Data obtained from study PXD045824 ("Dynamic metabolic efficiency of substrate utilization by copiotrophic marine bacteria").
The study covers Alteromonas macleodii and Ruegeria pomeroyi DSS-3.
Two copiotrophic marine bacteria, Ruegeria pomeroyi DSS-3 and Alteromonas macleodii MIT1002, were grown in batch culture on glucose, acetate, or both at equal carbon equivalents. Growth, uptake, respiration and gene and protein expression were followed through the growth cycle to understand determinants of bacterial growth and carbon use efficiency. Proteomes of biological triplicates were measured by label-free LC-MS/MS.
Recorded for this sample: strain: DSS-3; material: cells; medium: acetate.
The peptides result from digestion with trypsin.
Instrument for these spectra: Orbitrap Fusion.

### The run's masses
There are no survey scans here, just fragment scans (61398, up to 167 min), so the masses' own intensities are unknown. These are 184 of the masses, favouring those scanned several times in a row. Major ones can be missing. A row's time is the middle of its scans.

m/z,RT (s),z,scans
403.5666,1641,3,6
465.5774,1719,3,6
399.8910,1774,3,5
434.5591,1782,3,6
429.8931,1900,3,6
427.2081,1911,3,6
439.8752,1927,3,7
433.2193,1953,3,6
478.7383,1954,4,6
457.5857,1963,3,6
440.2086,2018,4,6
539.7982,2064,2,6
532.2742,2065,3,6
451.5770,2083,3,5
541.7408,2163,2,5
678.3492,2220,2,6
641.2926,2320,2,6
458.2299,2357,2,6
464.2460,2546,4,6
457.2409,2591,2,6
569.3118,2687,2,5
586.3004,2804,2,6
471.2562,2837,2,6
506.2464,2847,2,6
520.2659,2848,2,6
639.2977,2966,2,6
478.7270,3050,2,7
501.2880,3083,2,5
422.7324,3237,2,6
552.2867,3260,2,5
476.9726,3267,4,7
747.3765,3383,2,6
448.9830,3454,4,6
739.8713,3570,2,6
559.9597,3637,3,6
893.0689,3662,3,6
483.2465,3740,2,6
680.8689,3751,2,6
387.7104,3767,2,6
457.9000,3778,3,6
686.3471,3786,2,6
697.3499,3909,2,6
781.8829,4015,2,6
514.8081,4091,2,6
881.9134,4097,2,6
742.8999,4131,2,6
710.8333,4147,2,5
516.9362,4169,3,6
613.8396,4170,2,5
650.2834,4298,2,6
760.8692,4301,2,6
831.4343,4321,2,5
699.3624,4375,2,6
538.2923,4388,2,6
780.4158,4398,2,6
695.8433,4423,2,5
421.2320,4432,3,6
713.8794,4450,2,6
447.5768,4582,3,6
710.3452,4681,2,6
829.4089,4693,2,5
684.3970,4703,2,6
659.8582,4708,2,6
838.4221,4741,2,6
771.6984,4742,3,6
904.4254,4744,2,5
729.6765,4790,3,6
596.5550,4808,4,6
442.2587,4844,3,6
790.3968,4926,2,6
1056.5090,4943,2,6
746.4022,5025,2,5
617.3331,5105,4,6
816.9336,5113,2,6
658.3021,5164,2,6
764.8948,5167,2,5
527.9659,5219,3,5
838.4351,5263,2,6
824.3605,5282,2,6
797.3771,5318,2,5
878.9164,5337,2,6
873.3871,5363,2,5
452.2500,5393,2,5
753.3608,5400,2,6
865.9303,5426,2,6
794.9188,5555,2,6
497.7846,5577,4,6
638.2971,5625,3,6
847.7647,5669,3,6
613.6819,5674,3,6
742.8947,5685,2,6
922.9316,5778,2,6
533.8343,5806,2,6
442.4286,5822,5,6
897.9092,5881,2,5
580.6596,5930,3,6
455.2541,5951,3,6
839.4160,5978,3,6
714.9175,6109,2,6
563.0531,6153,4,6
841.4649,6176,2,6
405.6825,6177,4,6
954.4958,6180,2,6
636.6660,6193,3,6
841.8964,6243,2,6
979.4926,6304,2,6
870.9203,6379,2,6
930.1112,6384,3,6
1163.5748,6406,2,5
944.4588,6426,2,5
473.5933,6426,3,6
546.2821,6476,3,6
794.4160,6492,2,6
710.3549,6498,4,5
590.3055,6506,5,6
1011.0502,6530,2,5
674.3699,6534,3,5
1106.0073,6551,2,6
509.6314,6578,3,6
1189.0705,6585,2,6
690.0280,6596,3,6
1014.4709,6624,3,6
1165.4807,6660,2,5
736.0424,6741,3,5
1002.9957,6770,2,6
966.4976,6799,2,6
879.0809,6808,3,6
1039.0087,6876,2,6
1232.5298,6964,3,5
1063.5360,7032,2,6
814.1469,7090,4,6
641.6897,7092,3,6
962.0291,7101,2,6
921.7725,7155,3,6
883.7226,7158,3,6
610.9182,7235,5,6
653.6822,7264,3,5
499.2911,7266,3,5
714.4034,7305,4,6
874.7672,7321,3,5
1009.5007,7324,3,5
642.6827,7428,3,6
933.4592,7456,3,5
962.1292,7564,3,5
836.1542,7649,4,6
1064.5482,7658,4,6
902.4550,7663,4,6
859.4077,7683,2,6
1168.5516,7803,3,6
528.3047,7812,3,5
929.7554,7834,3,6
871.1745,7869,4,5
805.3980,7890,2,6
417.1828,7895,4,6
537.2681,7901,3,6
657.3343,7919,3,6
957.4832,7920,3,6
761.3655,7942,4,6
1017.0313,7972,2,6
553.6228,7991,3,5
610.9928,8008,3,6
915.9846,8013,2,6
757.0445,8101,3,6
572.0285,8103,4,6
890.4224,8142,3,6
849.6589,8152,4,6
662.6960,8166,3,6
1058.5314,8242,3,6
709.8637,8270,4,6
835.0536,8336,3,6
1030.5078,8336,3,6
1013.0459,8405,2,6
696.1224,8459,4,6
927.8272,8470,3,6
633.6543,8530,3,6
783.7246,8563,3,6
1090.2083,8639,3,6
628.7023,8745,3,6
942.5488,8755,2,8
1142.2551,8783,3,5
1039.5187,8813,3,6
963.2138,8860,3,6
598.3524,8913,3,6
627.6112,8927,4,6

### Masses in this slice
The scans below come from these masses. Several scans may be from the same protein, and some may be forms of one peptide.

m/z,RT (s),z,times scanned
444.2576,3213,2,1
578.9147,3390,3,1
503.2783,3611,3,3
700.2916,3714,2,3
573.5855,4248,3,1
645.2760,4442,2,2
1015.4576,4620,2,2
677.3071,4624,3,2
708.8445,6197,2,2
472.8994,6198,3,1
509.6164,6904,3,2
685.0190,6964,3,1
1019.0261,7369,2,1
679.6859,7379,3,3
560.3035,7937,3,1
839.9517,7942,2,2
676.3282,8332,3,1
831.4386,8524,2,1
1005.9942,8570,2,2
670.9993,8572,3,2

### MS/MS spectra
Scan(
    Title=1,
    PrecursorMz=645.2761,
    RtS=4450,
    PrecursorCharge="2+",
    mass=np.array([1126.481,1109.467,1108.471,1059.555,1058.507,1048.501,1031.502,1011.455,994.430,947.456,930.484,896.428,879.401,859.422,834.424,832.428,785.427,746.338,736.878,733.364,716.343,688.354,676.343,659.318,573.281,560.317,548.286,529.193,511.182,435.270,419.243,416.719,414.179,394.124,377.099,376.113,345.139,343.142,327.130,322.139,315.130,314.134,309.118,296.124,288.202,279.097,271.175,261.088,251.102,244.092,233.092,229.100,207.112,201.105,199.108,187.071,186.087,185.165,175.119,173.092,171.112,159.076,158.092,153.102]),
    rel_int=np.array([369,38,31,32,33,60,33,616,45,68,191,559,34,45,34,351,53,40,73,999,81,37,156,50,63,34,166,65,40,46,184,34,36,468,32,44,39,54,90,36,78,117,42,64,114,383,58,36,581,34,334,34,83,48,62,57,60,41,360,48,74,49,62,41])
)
First choice: YDDYGQEMLR
Confidence in the match: 99%
Protein: Proline--tRNA ligase (proS, Q5LUD3)
Ions assigned: 158.09 = y(1)-17, 175.12 = y(1), 186.09 = int(GQ), 251.10 = a(2), 261.09 = b(2)-18, 271.18 = y(2)-17, 279.10 = b(2), 288.20 = y(2), 315.13 = int(GQE), 376.11 = b(3)-18, 394.12 = b(3), 419.24 = y(3), 548.29 = y(4), 659.32 = y(5)-17, 676.34 = y(5), 716.34 = y(6)-17, 733.36 = y(6), 879.40 = y(7)-17, 896.43 = y(7), 994.43 = y(8)-17, 1011.46 = y(8), 1108.47 = y(9)-18, 1109.47 = y(9)-18 13C, 1126.48 = y(9)

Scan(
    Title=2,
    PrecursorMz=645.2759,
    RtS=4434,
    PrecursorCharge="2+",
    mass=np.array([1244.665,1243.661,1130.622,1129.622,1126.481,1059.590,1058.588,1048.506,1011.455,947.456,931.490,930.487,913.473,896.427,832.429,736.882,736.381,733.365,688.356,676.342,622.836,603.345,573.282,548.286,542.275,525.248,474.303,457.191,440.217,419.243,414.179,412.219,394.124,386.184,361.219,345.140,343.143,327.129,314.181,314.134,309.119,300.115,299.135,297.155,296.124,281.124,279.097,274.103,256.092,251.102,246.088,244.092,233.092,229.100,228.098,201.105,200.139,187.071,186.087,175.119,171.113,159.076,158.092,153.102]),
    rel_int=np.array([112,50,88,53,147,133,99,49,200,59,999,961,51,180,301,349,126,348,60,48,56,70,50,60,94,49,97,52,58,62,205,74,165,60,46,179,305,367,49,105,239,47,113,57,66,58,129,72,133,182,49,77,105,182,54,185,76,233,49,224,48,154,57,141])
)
Same precursor as scan 1 and at about the same time. Recurring here: scan 1's y(1), y(3), y(4), y(5), y(6), y(7), y(8) and y(9).
First choice: YDDYGQEMLR
Confidence in the match: 99%
Protein: Proline--tRNA ligase (proS, Q5LUD3)
Ions assigned: 158.09 = y(1)-17, 175.12 = y(1), 251.10 = a(2), 279.10 = b(2), 394.12 = b(3), 419.24 = y(3), 548.29 = y(4), 676.34 = y(5), 733.37 = y(6), 896.43 = y(7), 1011.46 = y(8), 1126.48 = y(9)

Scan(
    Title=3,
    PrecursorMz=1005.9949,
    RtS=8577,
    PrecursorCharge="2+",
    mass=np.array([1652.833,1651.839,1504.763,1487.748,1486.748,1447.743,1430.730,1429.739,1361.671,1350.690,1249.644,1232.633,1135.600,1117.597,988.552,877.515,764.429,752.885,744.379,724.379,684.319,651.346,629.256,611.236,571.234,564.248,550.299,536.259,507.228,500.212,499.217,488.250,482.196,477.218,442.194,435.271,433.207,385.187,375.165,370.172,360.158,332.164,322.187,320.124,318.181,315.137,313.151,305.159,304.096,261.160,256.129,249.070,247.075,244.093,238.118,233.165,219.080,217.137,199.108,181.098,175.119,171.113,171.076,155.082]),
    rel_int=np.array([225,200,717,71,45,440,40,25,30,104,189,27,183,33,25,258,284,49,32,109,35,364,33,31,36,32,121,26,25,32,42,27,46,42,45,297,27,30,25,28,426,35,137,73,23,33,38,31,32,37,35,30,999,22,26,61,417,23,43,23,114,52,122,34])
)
First choice: DMLFGPTNEELITDIFR
Confidence in the match: 99%
Protein: Proline--tRNA ligase (proS, Q5LUD3)
Ions assigned: 155.08 = int(GP), 171.11 = int(PT-28), 175.12 = y(1), 181.10 = int(PT-18), 199.11 = int(PT), 219.08 = a(2), 233.17 = int(LF-28), 238.12 = int(GPT-18), 244.09 = int(NE), 247.08 = b(2), 256.13 = int(GPT), 261.16 = int(LF), 305.16 = y(2)-17, 313.15 = int(PTN), 318.18 = int(LFG), 322.19 = y(2), 332.16 = a(3), 360.16 = b(3), 370.17 = int(GPTN), 435.27 = y(3), 442.19 = int(PTNE), 507.23 = b(4), 550.30 = y(4), 564.25 = b(5), 571.23 = int(PTNEE), 651.35 = y(5), 684.32 = int(PTNEEL), 724.38 = y(12)^2, 744.38 = y(13)-17^2, 752.89 = y(13)^2, 764.43 = y(6), 877.52 = y(7), 988.55 = y(8)-18, 1117.60 = y(9)-18, 1135.60 = y(9), 1249.64 = y(10), 1350.69 = y(11), 1429.74 = y(12)-18, 1430.73 = y(12)-18 13C, 1447.74 = y(12), 1486.75 = y(13)-18, 1487.75 = y(13)-17, 1504.76 = y(13), 1651.84 = y(14), 1652.83 = y(14) 13C

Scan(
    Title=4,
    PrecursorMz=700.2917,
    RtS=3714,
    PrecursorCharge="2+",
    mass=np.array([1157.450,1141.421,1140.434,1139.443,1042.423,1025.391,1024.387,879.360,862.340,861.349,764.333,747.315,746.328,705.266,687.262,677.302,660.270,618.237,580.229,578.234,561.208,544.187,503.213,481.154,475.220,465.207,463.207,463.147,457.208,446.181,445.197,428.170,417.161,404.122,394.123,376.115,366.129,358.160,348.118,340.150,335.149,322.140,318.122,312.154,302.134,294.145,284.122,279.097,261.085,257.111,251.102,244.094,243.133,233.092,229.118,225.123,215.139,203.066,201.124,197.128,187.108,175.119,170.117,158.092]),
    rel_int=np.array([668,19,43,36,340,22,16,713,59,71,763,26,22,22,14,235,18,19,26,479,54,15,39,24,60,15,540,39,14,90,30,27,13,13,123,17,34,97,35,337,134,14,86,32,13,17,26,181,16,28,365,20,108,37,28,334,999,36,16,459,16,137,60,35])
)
First choice: EIDYDSVDQC[+57.0215]R
Confidence in the match: 99%
Protein: Proline--tRNA ligase (proS, Q5LUD3)
Ions assigned: 158.09 = y(1)-17, 175.12 = y(1), 187.11 = int(SV), 201.12 = int(ID-28), 203.07 = int(DS), 215.14 = a(2), 225.12 = b(2)-18, 229.12 = int(ID), 243.13 = b(2), 244.09 = int(DQ), 251.10 = int(DY-28), 279.10 = int(DY), 284.12 = int(DSV-18), 302.13 = int(DSV), 318.12 = y(2)-17, 335.15 = y(2), 340.15 = b(3)-18, 348.12 = int(YDS-18), 358.16 = b(3), 366.13 = int(YDS), 394.12 = int(DYD), 404.12 = int(DQC[+57.0215]), 417.16 = int(DSVD), 445.20 = y(3)-18, 446.18 = y(3)-17, 463.21 = y(3), 481.15 = int(DYDS), 503.21 = b(4)-18, 561.21 = y(4)-17, 578.23 = y(4), 618.24 = b(5)-18, 660.27 = y(5)-17, 677.30 = y(5), 705.27 = b(6)-18, 746.33 = y(6)-18, 764.33 = y(6), 861.35 = y(7)-18, 862.34 = y(7)-17, 879.36 = y(7), 1025.39 = y(8)-17, 1042.42 = y(8), 1139.44 = y(9)-18, 1157.45 = y(9)

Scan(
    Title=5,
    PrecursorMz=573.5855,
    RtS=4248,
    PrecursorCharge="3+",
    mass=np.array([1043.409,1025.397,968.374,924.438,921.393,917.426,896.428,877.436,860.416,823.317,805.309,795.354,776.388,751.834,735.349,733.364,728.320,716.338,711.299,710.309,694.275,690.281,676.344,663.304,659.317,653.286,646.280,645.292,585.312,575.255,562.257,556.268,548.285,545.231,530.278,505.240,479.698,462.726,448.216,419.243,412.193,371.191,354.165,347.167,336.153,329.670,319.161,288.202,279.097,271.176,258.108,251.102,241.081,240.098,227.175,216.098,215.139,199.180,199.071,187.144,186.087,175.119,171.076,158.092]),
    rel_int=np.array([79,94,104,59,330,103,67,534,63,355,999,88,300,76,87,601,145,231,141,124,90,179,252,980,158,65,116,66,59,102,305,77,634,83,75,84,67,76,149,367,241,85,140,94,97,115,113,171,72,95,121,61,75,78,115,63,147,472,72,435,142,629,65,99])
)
Compared with scan 1, this peptide measures about 429.20 Da heavier. Shared peaks include that scan's y(1), y(2), y(3), y(4), y(5), y(6) and y(7). Moved by the same mass: scan 1's b(3) to 823.32 (b(7) here).
First choice: ESGRYDDYGQEMLR
Confidence in the match: 99%
Protein: Proline--tRNA ligase (proS, Q5LUD3)
Ions assigned: 158.09 = y(1)-17, 175.12 = y(1), 186.09 = int(GQ), 199.07 = b(2)-18, 251.10 = int(YD-28), 271.18 = y(2)-17, 279.10 = int(YD), 288.20 = y(2), 329.67 = y(5)-18^2, 412.19 = b(4)-18, 419.24 = y(3), 530.28 = y(4)-18, 548.29 = y(4), 575.26 = b(5)-18, 659.32 = y(5)-17, 676.34 = y(5), 690.28 = b(6)-18, 716.34 = y(6)-17, 733.36 = y(6), 751.83 = y(12)^2, 795.35 = y(13)^2, 805.31 = b(7)-18, 823.32 = b(7), 896.43 = y(7), 968.37 = b(8)-18, 1025.40 = b(9)-18, 1043.41 = b(9)
Another precursor seems to contribute: QELANDGITITNTGDR [z=3] - 258.11 = b(2), 347.17 = y(3), 371.19 = b(3), 448.22 = y(4), 556.27 = b(5), 562.26 = y(5), 663.30 = y(6), 728.32 = b(7), 776.39 = y(7), 877.44 = y(8)

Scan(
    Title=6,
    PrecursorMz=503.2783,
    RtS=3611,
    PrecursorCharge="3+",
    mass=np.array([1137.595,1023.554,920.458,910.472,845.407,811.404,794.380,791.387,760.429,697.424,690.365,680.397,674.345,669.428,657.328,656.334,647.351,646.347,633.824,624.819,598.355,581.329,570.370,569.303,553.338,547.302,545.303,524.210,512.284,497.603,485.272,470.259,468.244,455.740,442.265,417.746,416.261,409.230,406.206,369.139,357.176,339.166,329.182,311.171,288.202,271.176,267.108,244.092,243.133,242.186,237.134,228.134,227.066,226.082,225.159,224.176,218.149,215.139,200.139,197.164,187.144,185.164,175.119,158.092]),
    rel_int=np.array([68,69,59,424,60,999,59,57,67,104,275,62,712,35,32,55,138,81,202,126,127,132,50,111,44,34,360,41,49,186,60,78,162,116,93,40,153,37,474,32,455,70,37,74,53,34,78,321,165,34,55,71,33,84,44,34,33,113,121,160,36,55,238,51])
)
First choice: KLENIVHEEQIR
Confidence in the match: 99%
Protein: Proline--tRNA ligase (proS, Q5LUD3)
Ions assigned: 158.09 = y(1)-17, 175.12 = y(1), 200.14 = int(NI-28), 215.14 = int(LE-28), 224.18 = b(2)-18, 225.16 = b(2)-17, 226.08 = int(EN-18), 228.13 = int(NI), 237.13 = int(VH), 242.19 = b(2), 243.13 = int(LE), 244.09 = int(EN), 267.11 = int(HE), 271.18 = y(2)-17, 288.20 = y(2), 339.17 = int(LEN-18), 357.18 = int(LEN), 406.21 = y(6)^2, 409.23 = b(7)-17^2, 416.26 = y(3), 417.75 = b(7)^2, 455.74 = y(7)^2, 468.24 = b(4)-17, 470.26 = int(LENI), 485.27 = b(4), 497.60 = prec-17^3, 512.28 = y(8)^2, 524.21 = int(HEEQ), 545.30 = y(4), 569.30 = y(9)^2, 581.33 = b(5)-17, 598.36 = b(5), 624.82 = y(10)-18^2, 633.82 = y(10)^2, 656.33 = y(5)-18, 669.43 = a(6), 674.35 = y(5), 680.40 = b(6)-17, 690.37 = y(11)^2, 697.42 = b(6), 794.38 = y(6)-17, 811.40 = y(6), 910.47 = y(7), 1023.55 = y(8), 1137.60 = y(9)

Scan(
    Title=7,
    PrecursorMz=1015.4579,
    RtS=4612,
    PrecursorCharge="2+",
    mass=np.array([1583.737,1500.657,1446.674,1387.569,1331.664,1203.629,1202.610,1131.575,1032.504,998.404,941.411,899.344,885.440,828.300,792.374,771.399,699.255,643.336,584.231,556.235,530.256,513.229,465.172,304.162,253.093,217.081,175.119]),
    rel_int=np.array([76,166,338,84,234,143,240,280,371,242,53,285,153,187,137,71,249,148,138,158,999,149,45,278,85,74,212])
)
First choice: TDETHDEAVFNQIPEER
Confidence in the match: 99%
Protein: Proline--tRNA ligase (proS, Q5LUD3)
Ions assigned: 175.12 = y(1), 217.08 = b(2), 253.09 = int(HD), 304.16 = y(2), 513.23 = y(4)-17, 530.26 = y(4), 556.24 = a(5), 584.23 = b(5), 643.34 = y(5), 699.26 = b(6), 771.40 = y(6), 792.37 = y(13)^2, 828.30 = b(7), 885.44 = y(7), 899.34 = b(8), 998.40 = b(9), 1032.50 = y(8), 1131.58 = y(9), 1202.61 = y(10), 1331.66 = y(11), 1387.57 = b(12), 1446.67 = y(12), 1500.66 = b(13), 1583.74 = y(13)

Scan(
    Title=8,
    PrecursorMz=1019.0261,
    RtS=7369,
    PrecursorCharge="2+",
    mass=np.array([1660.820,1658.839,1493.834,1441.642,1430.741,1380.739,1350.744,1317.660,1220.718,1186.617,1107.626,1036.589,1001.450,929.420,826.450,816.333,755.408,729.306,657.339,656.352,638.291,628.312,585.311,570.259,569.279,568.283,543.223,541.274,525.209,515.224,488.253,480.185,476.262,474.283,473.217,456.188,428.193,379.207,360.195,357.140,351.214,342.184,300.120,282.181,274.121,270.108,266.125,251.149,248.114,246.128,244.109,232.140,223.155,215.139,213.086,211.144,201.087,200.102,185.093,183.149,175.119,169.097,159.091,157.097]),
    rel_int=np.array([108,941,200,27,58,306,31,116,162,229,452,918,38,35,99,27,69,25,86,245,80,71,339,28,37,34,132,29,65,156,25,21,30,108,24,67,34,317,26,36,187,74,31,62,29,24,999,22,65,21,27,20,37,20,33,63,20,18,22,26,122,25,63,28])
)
First choice: AGHIPMLMPTLQSADLWR
Confidence in the match: 90%
Protein: Proline--tRNA ligase (proS, Q5LUD3)
Ions assigned: 159.09 = imm W, 175.12 = y(1), 183.15 = int(IP-28), 211.14 = int(IP), 215.14 = int(TL), 223.16 = int(HI-28), 248.11 = b(3)-18, 251.15 = int(HI), 266.13 = b(3), 342.18 = int(IPM), 351.21 = a(4), 379.21 = b(4), 474.28 = y(3), 476.26 = b(5), 1186.62 = y(10), 1317.66 = y(11), 1430.74 = y(12), 1658.84 = y(14)
Another precursor seems to contribute: SPDGWLC[+57.0215]LAPLAVAPGAQGR [z=2] - 185.09 = b(2), 232.14 = y(2), 300.12 = b(3), 357.14 = b(4), 543.22 = b(5), 585.31 = y(6), 816.33 = b(7), 826.45 = y(9), 929.42 = b(8), 1036.59 = y(11), 1107.63 = y(12), 1380.74 = y(14)

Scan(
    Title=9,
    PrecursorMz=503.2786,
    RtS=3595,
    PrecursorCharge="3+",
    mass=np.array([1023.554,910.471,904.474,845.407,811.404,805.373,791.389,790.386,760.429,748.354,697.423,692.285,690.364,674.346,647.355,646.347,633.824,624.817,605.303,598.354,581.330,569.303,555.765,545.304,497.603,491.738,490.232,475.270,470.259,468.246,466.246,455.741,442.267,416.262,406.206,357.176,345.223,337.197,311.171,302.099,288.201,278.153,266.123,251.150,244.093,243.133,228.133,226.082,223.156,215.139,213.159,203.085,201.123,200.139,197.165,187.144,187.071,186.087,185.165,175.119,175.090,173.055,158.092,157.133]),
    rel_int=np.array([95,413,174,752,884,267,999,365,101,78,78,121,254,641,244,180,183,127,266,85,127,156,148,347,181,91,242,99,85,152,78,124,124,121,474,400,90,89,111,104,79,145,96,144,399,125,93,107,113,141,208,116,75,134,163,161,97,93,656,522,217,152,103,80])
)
The same precursor as scan 6 and at about the same time. The peaks in common include that scan's y(6), y(6)^2, y(7), y(7)^2, y(8), y(9)^2, y(10)^2 and y(11)^2.
First choice: KLENIVHEEQIR
Confidence in the match: 99%
Protein: Proline--tRNA ligase (proS, Q5LUD3)
Ions assigned: 158.09 = y(1)-17, 175.12 = y(1), 288.20 = y(2), 357.18 = int(LEN), 406.21 = y(6)^2, 416.26 = y(3), 455.74 = y(7)^2, 468.25 = b(4)-17, 470.26 = int(LENI), 497.60 = prec-17^3, 545.30 = y(4), 569.30 = y(9)^2, 581.33 = b(5)-17, 598.35 = b(5), 624.82 = y(10)-18^2, 633.82 = y(10)^2, 674.35 = y(5), 690.36 = y(11)^2, 697.42 = b(6), 811.40 = y(6), 910.47 = y(7), 1023.55 = y(8)

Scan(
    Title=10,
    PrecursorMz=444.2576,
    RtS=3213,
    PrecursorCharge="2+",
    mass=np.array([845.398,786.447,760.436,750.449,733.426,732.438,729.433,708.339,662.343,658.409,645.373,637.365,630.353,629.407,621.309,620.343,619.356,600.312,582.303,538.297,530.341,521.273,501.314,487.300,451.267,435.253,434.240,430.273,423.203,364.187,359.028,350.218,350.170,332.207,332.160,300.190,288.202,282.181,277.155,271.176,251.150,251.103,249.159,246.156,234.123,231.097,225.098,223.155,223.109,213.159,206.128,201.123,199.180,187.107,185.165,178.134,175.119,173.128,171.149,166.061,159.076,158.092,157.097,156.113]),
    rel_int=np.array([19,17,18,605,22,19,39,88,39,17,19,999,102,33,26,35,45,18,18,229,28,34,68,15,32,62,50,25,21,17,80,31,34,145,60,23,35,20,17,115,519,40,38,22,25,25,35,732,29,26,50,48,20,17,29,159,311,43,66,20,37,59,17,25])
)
First choice: HLVSYIR
Confidence in the match: 50%
Runners-up: HLVSYLR (prob. 50%)
Mass alone cannot separate the I and L versions.
Protein: Proline--tRNA ligase (proS, Q5LUD3)
Ions assigned, taking the likeliest candidate: 158.09 = y(1)-17, 175.12 = y(1), 185.17 = int(LV-28), 187.11 = int(VS), 213.16 = int(LV), 223.11 = int(SY-28), 223.16 = a(2), 249.16 = int(YI-28), 251.10 = int(SY), 251.15 = b(2), 271.18 = y(2)-17, 277.16 = int(YI), 282.18 = int(LVS-18), 288.20 = y(2), 300.19 = int(LVS), 332.16 = int(VSY-18), 332.21 = b(3)-18, 350.17 = int(VSY), 350.22 = b(3), 364.19 = int(SYI), 434.24 = y(3)-17, 435.25 = prec-18^2, 451.27 = y(3), 521.27 = y(4)-17, 538.30 = y(4), 582.30 = b(5)-18, 600.31 = b(5), 619.36 = y(5)-18, 620.34 = y(5)-17, 637.37 = y(5), 732.44 = y(6)-18, 733.43 = y(6)-17, 750.45 = y(6)

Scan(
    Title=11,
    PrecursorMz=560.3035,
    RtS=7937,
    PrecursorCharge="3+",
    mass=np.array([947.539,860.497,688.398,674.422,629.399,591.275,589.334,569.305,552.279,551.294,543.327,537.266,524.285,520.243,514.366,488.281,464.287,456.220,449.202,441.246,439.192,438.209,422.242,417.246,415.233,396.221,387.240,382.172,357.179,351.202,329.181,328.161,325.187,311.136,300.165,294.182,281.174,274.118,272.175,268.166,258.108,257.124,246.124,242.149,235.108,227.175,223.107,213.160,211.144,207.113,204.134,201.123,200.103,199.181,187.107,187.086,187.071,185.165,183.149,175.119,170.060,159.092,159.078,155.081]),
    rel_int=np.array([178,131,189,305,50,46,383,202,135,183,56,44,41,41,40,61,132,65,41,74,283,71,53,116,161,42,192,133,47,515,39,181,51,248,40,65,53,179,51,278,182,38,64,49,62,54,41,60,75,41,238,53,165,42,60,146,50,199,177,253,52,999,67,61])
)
First choice: QAQAGIYSWLPLGFK
Confidence in the match: 99%
Protein: Proline--tRNA ligase (proS, Q5LUD3)
Ions assigned: 159.09 = imm W, 183.15 = int(LP-28), 200.10 = b(2), 211.14 = int(LP), 242.15 = int(AGI), 246.12 = int(SW-28), 257.12 = int(QAG), 268.17 = int(PLG), 274.12 = int(SW), 281.17 = y(5)^2, 294.18 = y(2), 300.17 = a(3), 311.14 = b(3)-17, 328.16 = b(3), 351.20 = y(3), 382.17 = b(4)-17, 415.23 = int(PLGF), 422.24 = y(7)-17^2, 438.21 = b(5)-18, 439.19 = b(5)-17, 456.22 = b(5), 464.29 = y(4), 551.29 = b(6)-18, 552.28 = b(6)-17, 569.31 = b(6), 674.42 = y(6), 860.50 = y(7), 947.54 = y(8)

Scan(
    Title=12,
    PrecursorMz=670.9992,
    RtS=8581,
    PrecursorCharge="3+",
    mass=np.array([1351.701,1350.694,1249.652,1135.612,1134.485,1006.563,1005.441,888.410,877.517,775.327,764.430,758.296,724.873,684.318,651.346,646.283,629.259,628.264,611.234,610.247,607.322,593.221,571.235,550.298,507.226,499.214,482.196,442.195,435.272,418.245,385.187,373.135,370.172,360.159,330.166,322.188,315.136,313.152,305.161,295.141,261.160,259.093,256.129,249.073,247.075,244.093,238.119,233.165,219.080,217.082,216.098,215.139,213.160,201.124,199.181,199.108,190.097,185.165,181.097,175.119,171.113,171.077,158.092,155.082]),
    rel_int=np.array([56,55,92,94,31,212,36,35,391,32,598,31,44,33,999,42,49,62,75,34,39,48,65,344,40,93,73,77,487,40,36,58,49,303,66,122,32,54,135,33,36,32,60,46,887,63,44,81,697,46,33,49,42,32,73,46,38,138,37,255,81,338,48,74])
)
The same neutral mass as scan 3, at another charge and at about the same time. The peaks in common include that scan's y(3), y(4), y(5), y(6), y(7), y(9), y(10) and y(11).
First choice: DMLFGPTNEELITDIFR
Confidence in the match: 99%
Protein: Proline--tRNA ligase (proS, Q5LUD3)
Ions assigned: 155.08 = int(GP), 158.09 = y(1)-17, 171.11 = int(PT-28), 175.12 = y(1), 181.10 = int(PT-18), 199.11 = int(PT), 215.14 = int(IT), 216.10 = int(TN), 217.08 = int(TD), 219.08 = a(2), 233.17 = int(LF-28), 238.12 = int(GPT-18), 244.09 = int(NE), 247.08 = b(2), 256.13 = int(GPT), 259.09 = int(EE), 261.16 = int(LF), 295.14 = int(PTN-18), 305.16 = y(2)-17, 313.15 = int(PTN), 322.19 = y(2), 330.17 = int(ITD), 360.16 = b(3), 370.17 = int(GPTN), 373.14 = int(NEE), 418.25 = y(3)-17, 435.27 = y(3), 442.20 = int(PTNE), 507.23 = b(4), 550.30 = y(4), 571.24 = int(PTNEE), 651.35 = y(5), 684.32 = int(PTNEEL), 764.43 = y(6), 877.52 = y(7), 1005.44 = b(9), 1006.56 = y(8), 1134.49 = b(10), 1135.61 = y(9), 1249.65 = y(10), 1350.69 = y(11), 1351.70 = y(11) 13C

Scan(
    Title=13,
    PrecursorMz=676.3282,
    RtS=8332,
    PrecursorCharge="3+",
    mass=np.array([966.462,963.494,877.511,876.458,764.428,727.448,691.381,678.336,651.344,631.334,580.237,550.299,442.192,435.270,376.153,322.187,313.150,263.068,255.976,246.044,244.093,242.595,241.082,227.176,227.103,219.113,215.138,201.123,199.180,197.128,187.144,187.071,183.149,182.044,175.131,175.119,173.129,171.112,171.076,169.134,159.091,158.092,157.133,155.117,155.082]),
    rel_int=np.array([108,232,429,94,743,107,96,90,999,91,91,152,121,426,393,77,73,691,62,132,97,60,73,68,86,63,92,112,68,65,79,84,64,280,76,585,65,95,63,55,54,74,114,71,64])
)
Relative to scan 12, the neutral mass is about 15.99 Da heavier. Shared peaks include that scan's y(1), y(2), y(3), y(4), y(5), y(6) and y(7). Moved by the same mass: that scan's b(2) to 263.07, b(3) to 376.15.
First choice: DM[+15.9949]LFGPTNEELITDIFR
Confidence in the match: 99%
Protein: Proline--tRNA ligase (proS, Q5LUD3)
Ions assigned: 155.08 = int(GP), 158.09 = y(1)-17, 175.12 = y(1), 187.14 = int(IT-28), 197.13 = int(IT-18), 199.18 = int(LI-28), 215.14 = int(IT), 227.18 = int(LI), 244.09 = int(NE), 263.07 = b(2), 313.15 = int(PTN), 322.19 = y(2), 376.15 = b(3), 435.27 = y(3), 442.19 = int(PTNE), 550.30 = y(4), 580.24 = b(5), 651.34 = y(5), 764.43 = y(6), 877.51 = y(7)

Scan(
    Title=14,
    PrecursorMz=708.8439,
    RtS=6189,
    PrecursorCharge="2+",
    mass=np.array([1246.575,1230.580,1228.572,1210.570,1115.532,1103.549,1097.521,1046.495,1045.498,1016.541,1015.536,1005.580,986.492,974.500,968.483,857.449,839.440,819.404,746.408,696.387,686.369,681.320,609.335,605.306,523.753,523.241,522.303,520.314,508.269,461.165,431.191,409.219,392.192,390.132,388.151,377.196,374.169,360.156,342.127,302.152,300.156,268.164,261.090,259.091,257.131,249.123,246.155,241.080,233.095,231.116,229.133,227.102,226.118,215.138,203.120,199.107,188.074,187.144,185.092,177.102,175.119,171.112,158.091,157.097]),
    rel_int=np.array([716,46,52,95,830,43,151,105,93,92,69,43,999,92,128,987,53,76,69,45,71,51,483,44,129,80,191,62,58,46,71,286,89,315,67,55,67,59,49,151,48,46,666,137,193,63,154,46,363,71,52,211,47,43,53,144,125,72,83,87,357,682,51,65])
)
First choice: AVMEEFTSLYAR
Confidence in the match: 99%
Protein: Proline--tRNA ligase (proS, Q5LUD3)
Ions assigned: 158.09 = y(1)-17, 171.11 = b(2), 175.12 = y(1), 203.12 = int(VM-28), 231.12 = int(VM), 233.10 = int(ME-28), 241.08 = int(EE-18), 246.16 = y(2), 249.12 = int(FT), 259.09 = int(EE), 261.09 = int(ME), 302.15 = b(3), 360.16 = int(VME), 390.13 = int(MEE), 392.19 = y(3)-17, 409.22 = y(3), 431.19 = b(4), 522.30 = y(4), 609.34 = y(5), 839.44 = y(7)-18, 857.45 = y(7), 968.48 = y(8)-18, 986.49 = y(8), 1097.52 = y(9)-18, 1115.53 = y(9), 1228.57 = y(10)-18, 1246.58 = y(10)

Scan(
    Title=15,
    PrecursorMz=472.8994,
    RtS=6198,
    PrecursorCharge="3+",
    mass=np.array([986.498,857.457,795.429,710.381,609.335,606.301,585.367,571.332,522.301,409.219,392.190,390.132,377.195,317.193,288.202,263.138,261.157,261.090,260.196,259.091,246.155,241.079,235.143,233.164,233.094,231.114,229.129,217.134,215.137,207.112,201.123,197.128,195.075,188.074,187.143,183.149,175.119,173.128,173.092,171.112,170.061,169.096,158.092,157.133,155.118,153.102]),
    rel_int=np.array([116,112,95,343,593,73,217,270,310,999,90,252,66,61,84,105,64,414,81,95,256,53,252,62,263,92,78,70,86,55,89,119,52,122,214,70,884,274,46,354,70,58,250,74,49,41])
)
Same neutral mass as scan 14, at another charge and at about the same time. The peaks in common include scan 14's b(2), y(1), y(2), y(3), y(4), y(5), y(7) and y(8).
First choice: AVMEEFTSLYAR
Confidence in the match: 99%
Protein: Proline--tRNA ligase (proS, Q5LUD3)
Ions assigned: 153.10 = b(2)-18, 158.09 = y(1)-17, 171.11 = b(2), 173.13 = int(SL-28), 175.12 = y(1), 201.12 = int(SL), 229.13 = y(2)-17, 231.11 = int(VM), 233.09 = int(ME-28), 246.16 = y(2), 259.09 = int(EE), 261.09 = int(ME), 390.13 = int(MEE), 392.19 = y(3)-17, 409.22 = y(3), 522.30 = y(4), 609.34 = y(5), 710.38 = y(6), 857.46 = y(7), 986.50 = y(8)

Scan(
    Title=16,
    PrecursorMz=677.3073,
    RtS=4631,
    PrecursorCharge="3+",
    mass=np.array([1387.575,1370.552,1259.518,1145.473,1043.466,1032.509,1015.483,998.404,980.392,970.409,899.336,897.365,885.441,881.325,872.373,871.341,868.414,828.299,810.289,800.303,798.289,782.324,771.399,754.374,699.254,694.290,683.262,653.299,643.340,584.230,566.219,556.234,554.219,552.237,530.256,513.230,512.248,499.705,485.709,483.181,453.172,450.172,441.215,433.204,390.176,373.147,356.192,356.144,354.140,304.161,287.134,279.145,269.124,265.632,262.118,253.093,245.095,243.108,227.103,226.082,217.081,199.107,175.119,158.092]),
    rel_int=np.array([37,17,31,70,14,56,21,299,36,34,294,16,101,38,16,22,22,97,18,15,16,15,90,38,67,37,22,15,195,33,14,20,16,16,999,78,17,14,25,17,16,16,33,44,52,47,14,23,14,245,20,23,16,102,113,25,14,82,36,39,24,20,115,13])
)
The same neutral mass as scan 7, at another charge and at about the same time. The peaks in common include scan 7's b(12), y(1), y(2), y(4), y(5), y(6), y(7) and y(8).
First choice: TDETHDEAVFNQIPEER
Confidence in the match: 98%
Protein: Proline--tRNA ligase (proS, Q5LUD3)
Ions assigned: 158.09 = y(1)-17, 175.12 = y(1), 199.11 = int(PE-28), 217.08 = b(2), 227.10 = int(PE), 243.11 = int(NQ), 253.09 = int(HD), 262.12 = int(FN), 265.63 = y(4)^2, 287.13 = y(2)-17, 304.16 = y(2), 354.14 = int(THD), 356.14 = int(PEE), 356.19 = int(NQI), 390.18 = int(FNQ), 433.20 = y(3), 450.17 = b(8)^2, 453.17 = int(HDEA), 483.18 = int(DETH), 499.71 = b(9)^2, 512.25 = y(4)-18, 513.23 = y(4)-17, 530.26 = y(4), 556.23 = a(5), 566.22 = b(5)-18, 584.23 = b(5), 643.34 = y(5), 694.29 = b(12)^2, 699.25 = b(6), 754.37 = y(6)-17, 771.40 = y(6), 800.30 = a(7), 810.29 = b(7)-18, 828.30 = b(7), 868.41 = y(7)-17, 871.34 = a(8), 881.33 = b(8)-18, 885.44 = y(7), 899.34 = b(8), 970.41 = a(9), 980.39 = b(9)-18, 998.40 = b(9), 1015.48 = y(8)-17, 1032.51 = y(8), 1145.47 = b(10), 1259.52 = b(11), 1370.55 = b(12)-17, 1387.58 = b(12)

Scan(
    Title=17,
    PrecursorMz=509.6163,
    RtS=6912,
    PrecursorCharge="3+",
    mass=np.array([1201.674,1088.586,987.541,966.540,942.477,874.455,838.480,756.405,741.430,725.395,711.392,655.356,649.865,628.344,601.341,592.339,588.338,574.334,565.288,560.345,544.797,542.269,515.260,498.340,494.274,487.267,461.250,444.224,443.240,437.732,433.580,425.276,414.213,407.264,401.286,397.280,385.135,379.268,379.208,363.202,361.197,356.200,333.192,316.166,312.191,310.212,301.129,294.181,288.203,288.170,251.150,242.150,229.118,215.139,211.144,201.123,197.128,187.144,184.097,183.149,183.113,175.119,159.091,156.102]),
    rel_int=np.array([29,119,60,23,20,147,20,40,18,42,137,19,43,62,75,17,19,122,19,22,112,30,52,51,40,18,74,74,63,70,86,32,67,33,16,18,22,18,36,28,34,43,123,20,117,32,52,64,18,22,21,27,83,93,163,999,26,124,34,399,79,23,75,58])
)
First choice: DLPLTLYHIQWK
Confidence in the match: 99%
Protein: Proline--tRNA ligase (proS, Q5LUD3)
Ions assigned: 159.09 = imm W, 183.15 = int(LP-28), 187.14 = int(LT-28), 197.13 = int(LT-18), 201.12 = a(2), 211.14 = int(LP), 215.14 = int(LT), 229.12 = b(2), 242.15 = int(IQ), 251.15 = int(HI), 294.18 = int(PLT-18), 301.13 = int(YH), 312.19 = int(PLT), 316.17 = y(2)-17, 333.19 = y(2), 356.20 = y(5)^2, 379.21 = int(HIQ), 414.21 = int(LYH), 425.28 = int(LPLT), 433.58 = y(10)^3, 437.73 = y(6)^2, 443.24 = y(3)-18, 444.22 = y(3)-17, 461.25 = y(3), 494.27 = y(7)^2, 515.26 = int(TLYH), 542.27 = int(YHIQ), 544.80 = y(8)^2, 565.29 = int(HIQW), 574.33 = y(4), 588.34 = int(PLTLY), 592.34 = y(9)-18^2, 601.34 = y(9)^2, 649.87 = y(10)^2, 711.39 = y(5), 725.40 = int(PLTLYH), 874.46 = y(6), 987.54 = y(7), 1088.59 = y(8), 1201.67 = y(9)

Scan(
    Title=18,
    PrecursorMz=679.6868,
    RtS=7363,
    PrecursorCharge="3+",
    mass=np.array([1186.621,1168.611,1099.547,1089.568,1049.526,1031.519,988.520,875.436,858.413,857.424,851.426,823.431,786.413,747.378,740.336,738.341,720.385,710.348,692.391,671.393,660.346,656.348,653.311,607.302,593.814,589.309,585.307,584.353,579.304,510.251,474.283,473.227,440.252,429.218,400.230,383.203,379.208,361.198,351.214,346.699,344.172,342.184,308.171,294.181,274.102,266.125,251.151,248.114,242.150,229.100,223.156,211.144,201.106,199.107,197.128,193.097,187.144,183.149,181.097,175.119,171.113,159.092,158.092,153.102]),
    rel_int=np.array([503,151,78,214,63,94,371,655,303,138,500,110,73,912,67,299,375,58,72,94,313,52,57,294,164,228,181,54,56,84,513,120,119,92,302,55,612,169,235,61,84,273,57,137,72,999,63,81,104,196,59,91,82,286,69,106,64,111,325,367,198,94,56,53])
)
The same neutral mass as scan 8, at another charge and at about the same time. Recurring here: scan 8's b(3), b(4), y(1), y(3) and y(10).
First choice: AGHIPMLMPTLQSADLWR
Confidence in the match: 99%
Protein: Proline--tRNA ligase (proS, Q5LUD3)
Ions assigned: 158.09 = y(1)-17, 159.09 = imm W, 171.11 = int(PT-28), 175.12 = y(1), 181.10 = int(PT-18), 183.15 = int(IP-28), 199.11 = int(PT), 201.11 = int(PM-28), 211.14 = int(IP), 223.16 = int(HI-28), 229.10 = int(PM), 242.15 = int(LQ), 248.11 = b(3)-18, 251.15 = int(HI), 266.13 = b(3), 274.10 = int(SAD), 308.17 = int(GHI), 342.18 = int(IPM), 344.17 = y(2)-17, 351.21 = a(4), 361.20 = y(2), 379.21 = b(4), 429.22 = y(7)-18^2, 440.25 = int(PTLQ), 473.23 = int(PMLM), 474.28 = y(3), 579.30 = a(6), 589.31 = y(4), 593.81 = y(10)^2, 607.30 = b(6), 660.35 = y(5), 692.39 = a(7), 720.39 = b(7), 747.38 = y(6), 823.43 = a(8), 851.43 = b(8), 857.42 = y(7)-18, 858.41 = y(7)-17, 875.44 = y(7), 988.52 = y(8), 1031.52 = b(10)-18, 1049.53 = b(10), 1089.57 = y(9), 1168.61 = y(10)-18, 1186.62 = y(10)

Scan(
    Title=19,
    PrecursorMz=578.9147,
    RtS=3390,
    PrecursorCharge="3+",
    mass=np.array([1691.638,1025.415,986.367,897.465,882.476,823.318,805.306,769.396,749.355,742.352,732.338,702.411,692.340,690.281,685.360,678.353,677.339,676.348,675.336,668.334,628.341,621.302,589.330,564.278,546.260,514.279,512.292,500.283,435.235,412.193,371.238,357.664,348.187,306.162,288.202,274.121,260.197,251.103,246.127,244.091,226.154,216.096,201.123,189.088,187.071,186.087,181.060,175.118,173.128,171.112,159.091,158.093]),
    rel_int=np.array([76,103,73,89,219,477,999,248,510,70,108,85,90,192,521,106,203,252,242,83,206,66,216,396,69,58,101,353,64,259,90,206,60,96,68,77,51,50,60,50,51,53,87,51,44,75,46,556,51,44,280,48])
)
Against scan 5, this peptide measures about 15.99 Da heavier. Recurring here: that scan's b(7), y(1) and y(2). Moved by the same mass: scan 5's y(3) to 435.24, y(4) to 564.28, y(5) to 692.34, y(6) to 749.36.
First choice: ESGRYDDYGQEM[+15.9949]LR
Confidence in the match: 99%
Protein: Proline--tRNA ligase (proS, Q5LUD3)
Ions assigned: 158.09 = y(1)-17, 175.12 = y(1), 186.09 = int(GQ), 189.09 = a(2), 288.20 = y(2), 371.24 = y(3)-64, 412.19 = b(4)-18, 435.24 = y(3), 500.28 = y(4)-64, 546.26 = y(4)-18, 564.28 = y(4), 628.34 = y(5)-64, 685.36 = y(6)-64, 690.28 = b(6)-18, 692.34 = y(5), 732.34 = y(6)-17, 749.36 = y(6), 805.31 = b(7)-18, 823.32 = b(7), 986.37 = b(8)

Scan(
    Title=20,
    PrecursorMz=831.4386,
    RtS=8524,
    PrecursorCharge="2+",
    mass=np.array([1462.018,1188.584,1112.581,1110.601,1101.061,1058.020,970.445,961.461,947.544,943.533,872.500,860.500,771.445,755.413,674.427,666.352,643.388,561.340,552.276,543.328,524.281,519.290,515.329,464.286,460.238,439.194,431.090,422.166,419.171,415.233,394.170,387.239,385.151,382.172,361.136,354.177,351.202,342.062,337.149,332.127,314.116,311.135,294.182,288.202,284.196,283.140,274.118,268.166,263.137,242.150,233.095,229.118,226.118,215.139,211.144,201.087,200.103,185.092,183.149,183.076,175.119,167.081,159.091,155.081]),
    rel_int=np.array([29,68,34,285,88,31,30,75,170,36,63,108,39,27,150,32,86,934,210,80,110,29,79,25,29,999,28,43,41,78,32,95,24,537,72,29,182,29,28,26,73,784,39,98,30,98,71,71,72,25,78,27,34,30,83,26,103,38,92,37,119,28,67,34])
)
Compared with scan 11, this peptide measures about 17.03 Da lighter. The peaks in common include that scan's y(2), y(3), y(4), y(6), y(7) and y(8). Shifted by that mass: scan 11's b(2) to 183.08, b(3) to 311.14, b(5) to 439.19, b(6) to 552.28.
First choice: [-17.0265]-QAQAGIYSWLPLGFK
Confidence in the match: 99%
Protein: Proline--tRNA ligase (proS, Q5LUD3)
Ions assigned: 155.08 = a(2), 159.09 = imm W, 183.08 = b(2), 183.15 = int(LP-28), 200.10 = int(AQ), 211.14 = int(LP), 242.15 = int(AGI), 268.17 = int(PLG), 274.12 = int(SW), 283.14 = a(3), 294.18 = y(2), 311.14 = b(3), 351.20 = y(3), 354.18 = a(4), 382.17 = b(4), 415.23 = int(PLGF), 422.17 = b(5)-17, 439.19 = b(5), 464.29 = y(4), 524.28 = a(6), 552.28 = b(6), 561.34 = y(5), 674.43 = y(6), 860.50 = y(7), 947.54 = y(8), 970.45 = b(9)-18, 1110.60 = y(9)

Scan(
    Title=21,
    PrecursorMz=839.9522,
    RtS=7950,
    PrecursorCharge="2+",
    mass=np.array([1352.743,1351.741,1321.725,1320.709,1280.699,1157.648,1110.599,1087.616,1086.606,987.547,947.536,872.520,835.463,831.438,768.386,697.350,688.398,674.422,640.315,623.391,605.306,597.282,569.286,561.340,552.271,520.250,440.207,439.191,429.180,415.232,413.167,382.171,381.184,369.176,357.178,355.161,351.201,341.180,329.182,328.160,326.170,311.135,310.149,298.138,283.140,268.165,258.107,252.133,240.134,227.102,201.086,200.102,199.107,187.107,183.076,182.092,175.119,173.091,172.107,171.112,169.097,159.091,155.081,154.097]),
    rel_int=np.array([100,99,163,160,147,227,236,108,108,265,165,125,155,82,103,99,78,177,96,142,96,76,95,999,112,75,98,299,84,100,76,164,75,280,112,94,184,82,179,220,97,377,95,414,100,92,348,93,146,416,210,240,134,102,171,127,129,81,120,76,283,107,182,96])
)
The same neutral mass as scan 11, at another charge and at about the same time. Recurring here: scan 11's b(2), b(3), y(3), y(6) and y(8).
First choice: QAQAGIYSWLPLGFK
Confidence in the match: 99%
Protein: Proline--tRNA ligase (proS, Q5LUD3)
Ions assigned: 159.09 = imm W, 172.11 = a(2), 182.09 = b(2)-18, 183.08 = b(2)-17, 200.10 = b(2), 268.17 = int(PLG), 310.15 = b(3)-18, 311.14 = b(3)-17, 328.16 = b(3), 351.20 = y(3), 381.18 = b(4)-18, 382.17 = b(4)-17, 415.23 = int(PLGF), 439.19 = b(5)-17, 552.27 = b(6)-17, 561.34 = y(5), 674.42 = y(6), 831.44 = prec-17^2, 947.54 = y(8), 1110.60 = y(9), 1280.70 = y(11), 1351.74 = y(12), 1352.74 = y(12) 13C

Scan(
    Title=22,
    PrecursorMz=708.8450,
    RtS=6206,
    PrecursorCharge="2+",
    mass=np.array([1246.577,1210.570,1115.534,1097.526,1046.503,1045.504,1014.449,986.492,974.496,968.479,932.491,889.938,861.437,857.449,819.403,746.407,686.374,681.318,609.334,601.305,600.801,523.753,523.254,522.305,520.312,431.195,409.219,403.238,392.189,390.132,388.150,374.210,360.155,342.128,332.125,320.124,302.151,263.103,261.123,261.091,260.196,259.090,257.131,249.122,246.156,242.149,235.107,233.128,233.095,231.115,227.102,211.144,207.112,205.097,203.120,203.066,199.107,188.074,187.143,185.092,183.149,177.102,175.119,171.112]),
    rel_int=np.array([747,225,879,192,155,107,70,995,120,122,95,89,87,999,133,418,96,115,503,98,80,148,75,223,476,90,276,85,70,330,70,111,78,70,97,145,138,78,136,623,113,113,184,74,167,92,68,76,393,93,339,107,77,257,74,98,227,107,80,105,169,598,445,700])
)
Same neutral mass as scan 15, at another charge and at about the same time. The peaks in common include scan 15's b(2), y(1), y(2), y(3), y(4), y(5), y(7) and y(8).
First choice: AVMEEFTSLYAR
Confidence in the match: 99%
Protein: Proline--tRNA ligase (proS, Q5LUD3)
Ions assigned: 171.11 = b(2), 175.12 = y(1), 203.12 = int(VM-28), 207.11 = int(YA-28), 231.12 = int(VM), 233.10 = int(ME-28), 235.11 = int(YA), 246.16 = y(2), 249.12 = int(FT), 259.09 = int(EE), 261.09 = int(ME), 302.15 = b(3), 360.16 = int(VME), 390.13 = int(MEE), 392.19 = y(3)-17, 409.22 = y(3), 431.20 = b(4), 522.31 = y(4), 609.33 = y(5), 857.45 = y(7), 968.48 = y(8)-18, 986.49 = y(8), 1097.53 = y(9)-18, 1115.53 = y(9), 1246.58 = y(10)
Another precursor seems to contribute: GFDSFDPEPYLK [z=2] - 205.10 = b(2), 260.20 = y(2), 320.12 = b(3), 520.31 = y(4), 746.41 = y(6), 861.44 = y(7)

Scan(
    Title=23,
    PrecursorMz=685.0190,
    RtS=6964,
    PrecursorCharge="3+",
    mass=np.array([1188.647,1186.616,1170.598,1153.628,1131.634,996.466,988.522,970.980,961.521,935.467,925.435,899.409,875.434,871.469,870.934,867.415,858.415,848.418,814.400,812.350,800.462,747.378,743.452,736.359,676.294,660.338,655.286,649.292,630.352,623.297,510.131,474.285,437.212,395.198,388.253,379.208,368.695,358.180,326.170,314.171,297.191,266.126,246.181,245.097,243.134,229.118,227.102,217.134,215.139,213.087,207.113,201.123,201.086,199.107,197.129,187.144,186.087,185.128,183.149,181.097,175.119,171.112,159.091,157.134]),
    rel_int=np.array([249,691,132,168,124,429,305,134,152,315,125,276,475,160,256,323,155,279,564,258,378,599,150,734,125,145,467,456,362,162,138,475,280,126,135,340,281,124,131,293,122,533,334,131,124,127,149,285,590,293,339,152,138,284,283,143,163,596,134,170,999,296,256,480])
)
Compared with scan 18, the neutral mass is about 16.00 Da heavier. Recurring here: that scan's b(4), y(1), y(3), y(5), y(6), y(7), y(8) and y(10). Shifted by that mass: that scan's b(6) to 623.30, b(8) to 867.42.
First choice: AGHIPM[+15.9949]LMPTLQSADLWR
Confidence in the match: 98%
Protein: Proline--tRNA ligase (proS, Q5LUD3)
Ions assigned: 159.09 = imm W, 175.12 = y(1), 266.13 = b(3), 358.18 = int(IPM[+15.9949]), 368.70 = b(7)^2, 379.21 = b(4), 474.29 = y(3), 623.30 = b(6), 660.34 = y(5), 747.38 = y(6), 858.42 = y(7)-17, 867.42 = b(8), 875.43 = y(7), 988.52 = y(8), 1186.62 = y(10)

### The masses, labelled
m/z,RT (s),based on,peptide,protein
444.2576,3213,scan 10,HLVSYIR (I or L uncertain),proS
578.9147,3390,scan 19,ESGRYDDYGQEM[+15.9949]LR,proS
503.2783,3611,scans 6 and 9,KLENIVHEEQIR,proS
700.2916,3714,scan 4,EIDYDSVDQC[+57.0215]R,proS
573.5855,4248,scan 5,ESGRYDDYGQEMLR,proS
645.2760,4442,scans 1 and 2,YDDYGQEMLR,proS
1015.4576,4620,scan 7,TDETHDEAVFNQIPEER,proS
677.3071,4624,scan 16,TDETHDEAVFNQIPEER,proS
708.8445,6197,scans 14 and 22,AVMEEFTSLYAR,proS
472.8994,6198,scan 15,AVMEEFTSLYAR,proS
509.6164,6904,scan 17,DLPLTLYHIQWK,proS
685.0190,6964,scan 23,AGHIPM[+15.9949]LMPTLQSADLWR,proS
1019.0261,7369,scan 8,AGHIPMLMPTLQSADLWR,proS
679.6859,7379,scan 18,AGHIPMLMPTLQSADLWR,proS
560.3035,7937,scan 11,QAQAGIYSWLPLGFK,proS
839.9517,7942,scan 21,QAQAGIYSWLPLGFK,proS
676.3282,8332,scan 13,DM[+15.9949]LFGPTNEELITDIFR,proS
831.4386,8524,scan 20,[-17.0265]-QAQAGIYSWLPLGFK,proS
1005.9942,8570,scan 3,DMLFGPTNEELITDIFR,proS
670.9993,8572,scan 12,DMLFGPTNEELITDIFR,proS

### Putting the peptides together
- Scans 1, 2, 3, 4, 5, 6, 7, 8, 9, 10, 11, 12, 13, 14, 15, 16, 17, 18, 19, 20, 21, 22 and 23: 11 peptides of Proline--tRNA ligase (proS, Q5LUD3). These scans cover residues 34-48, 52-95, 103-119, 127-138, 177-183 and 236-275 of its 464 residues.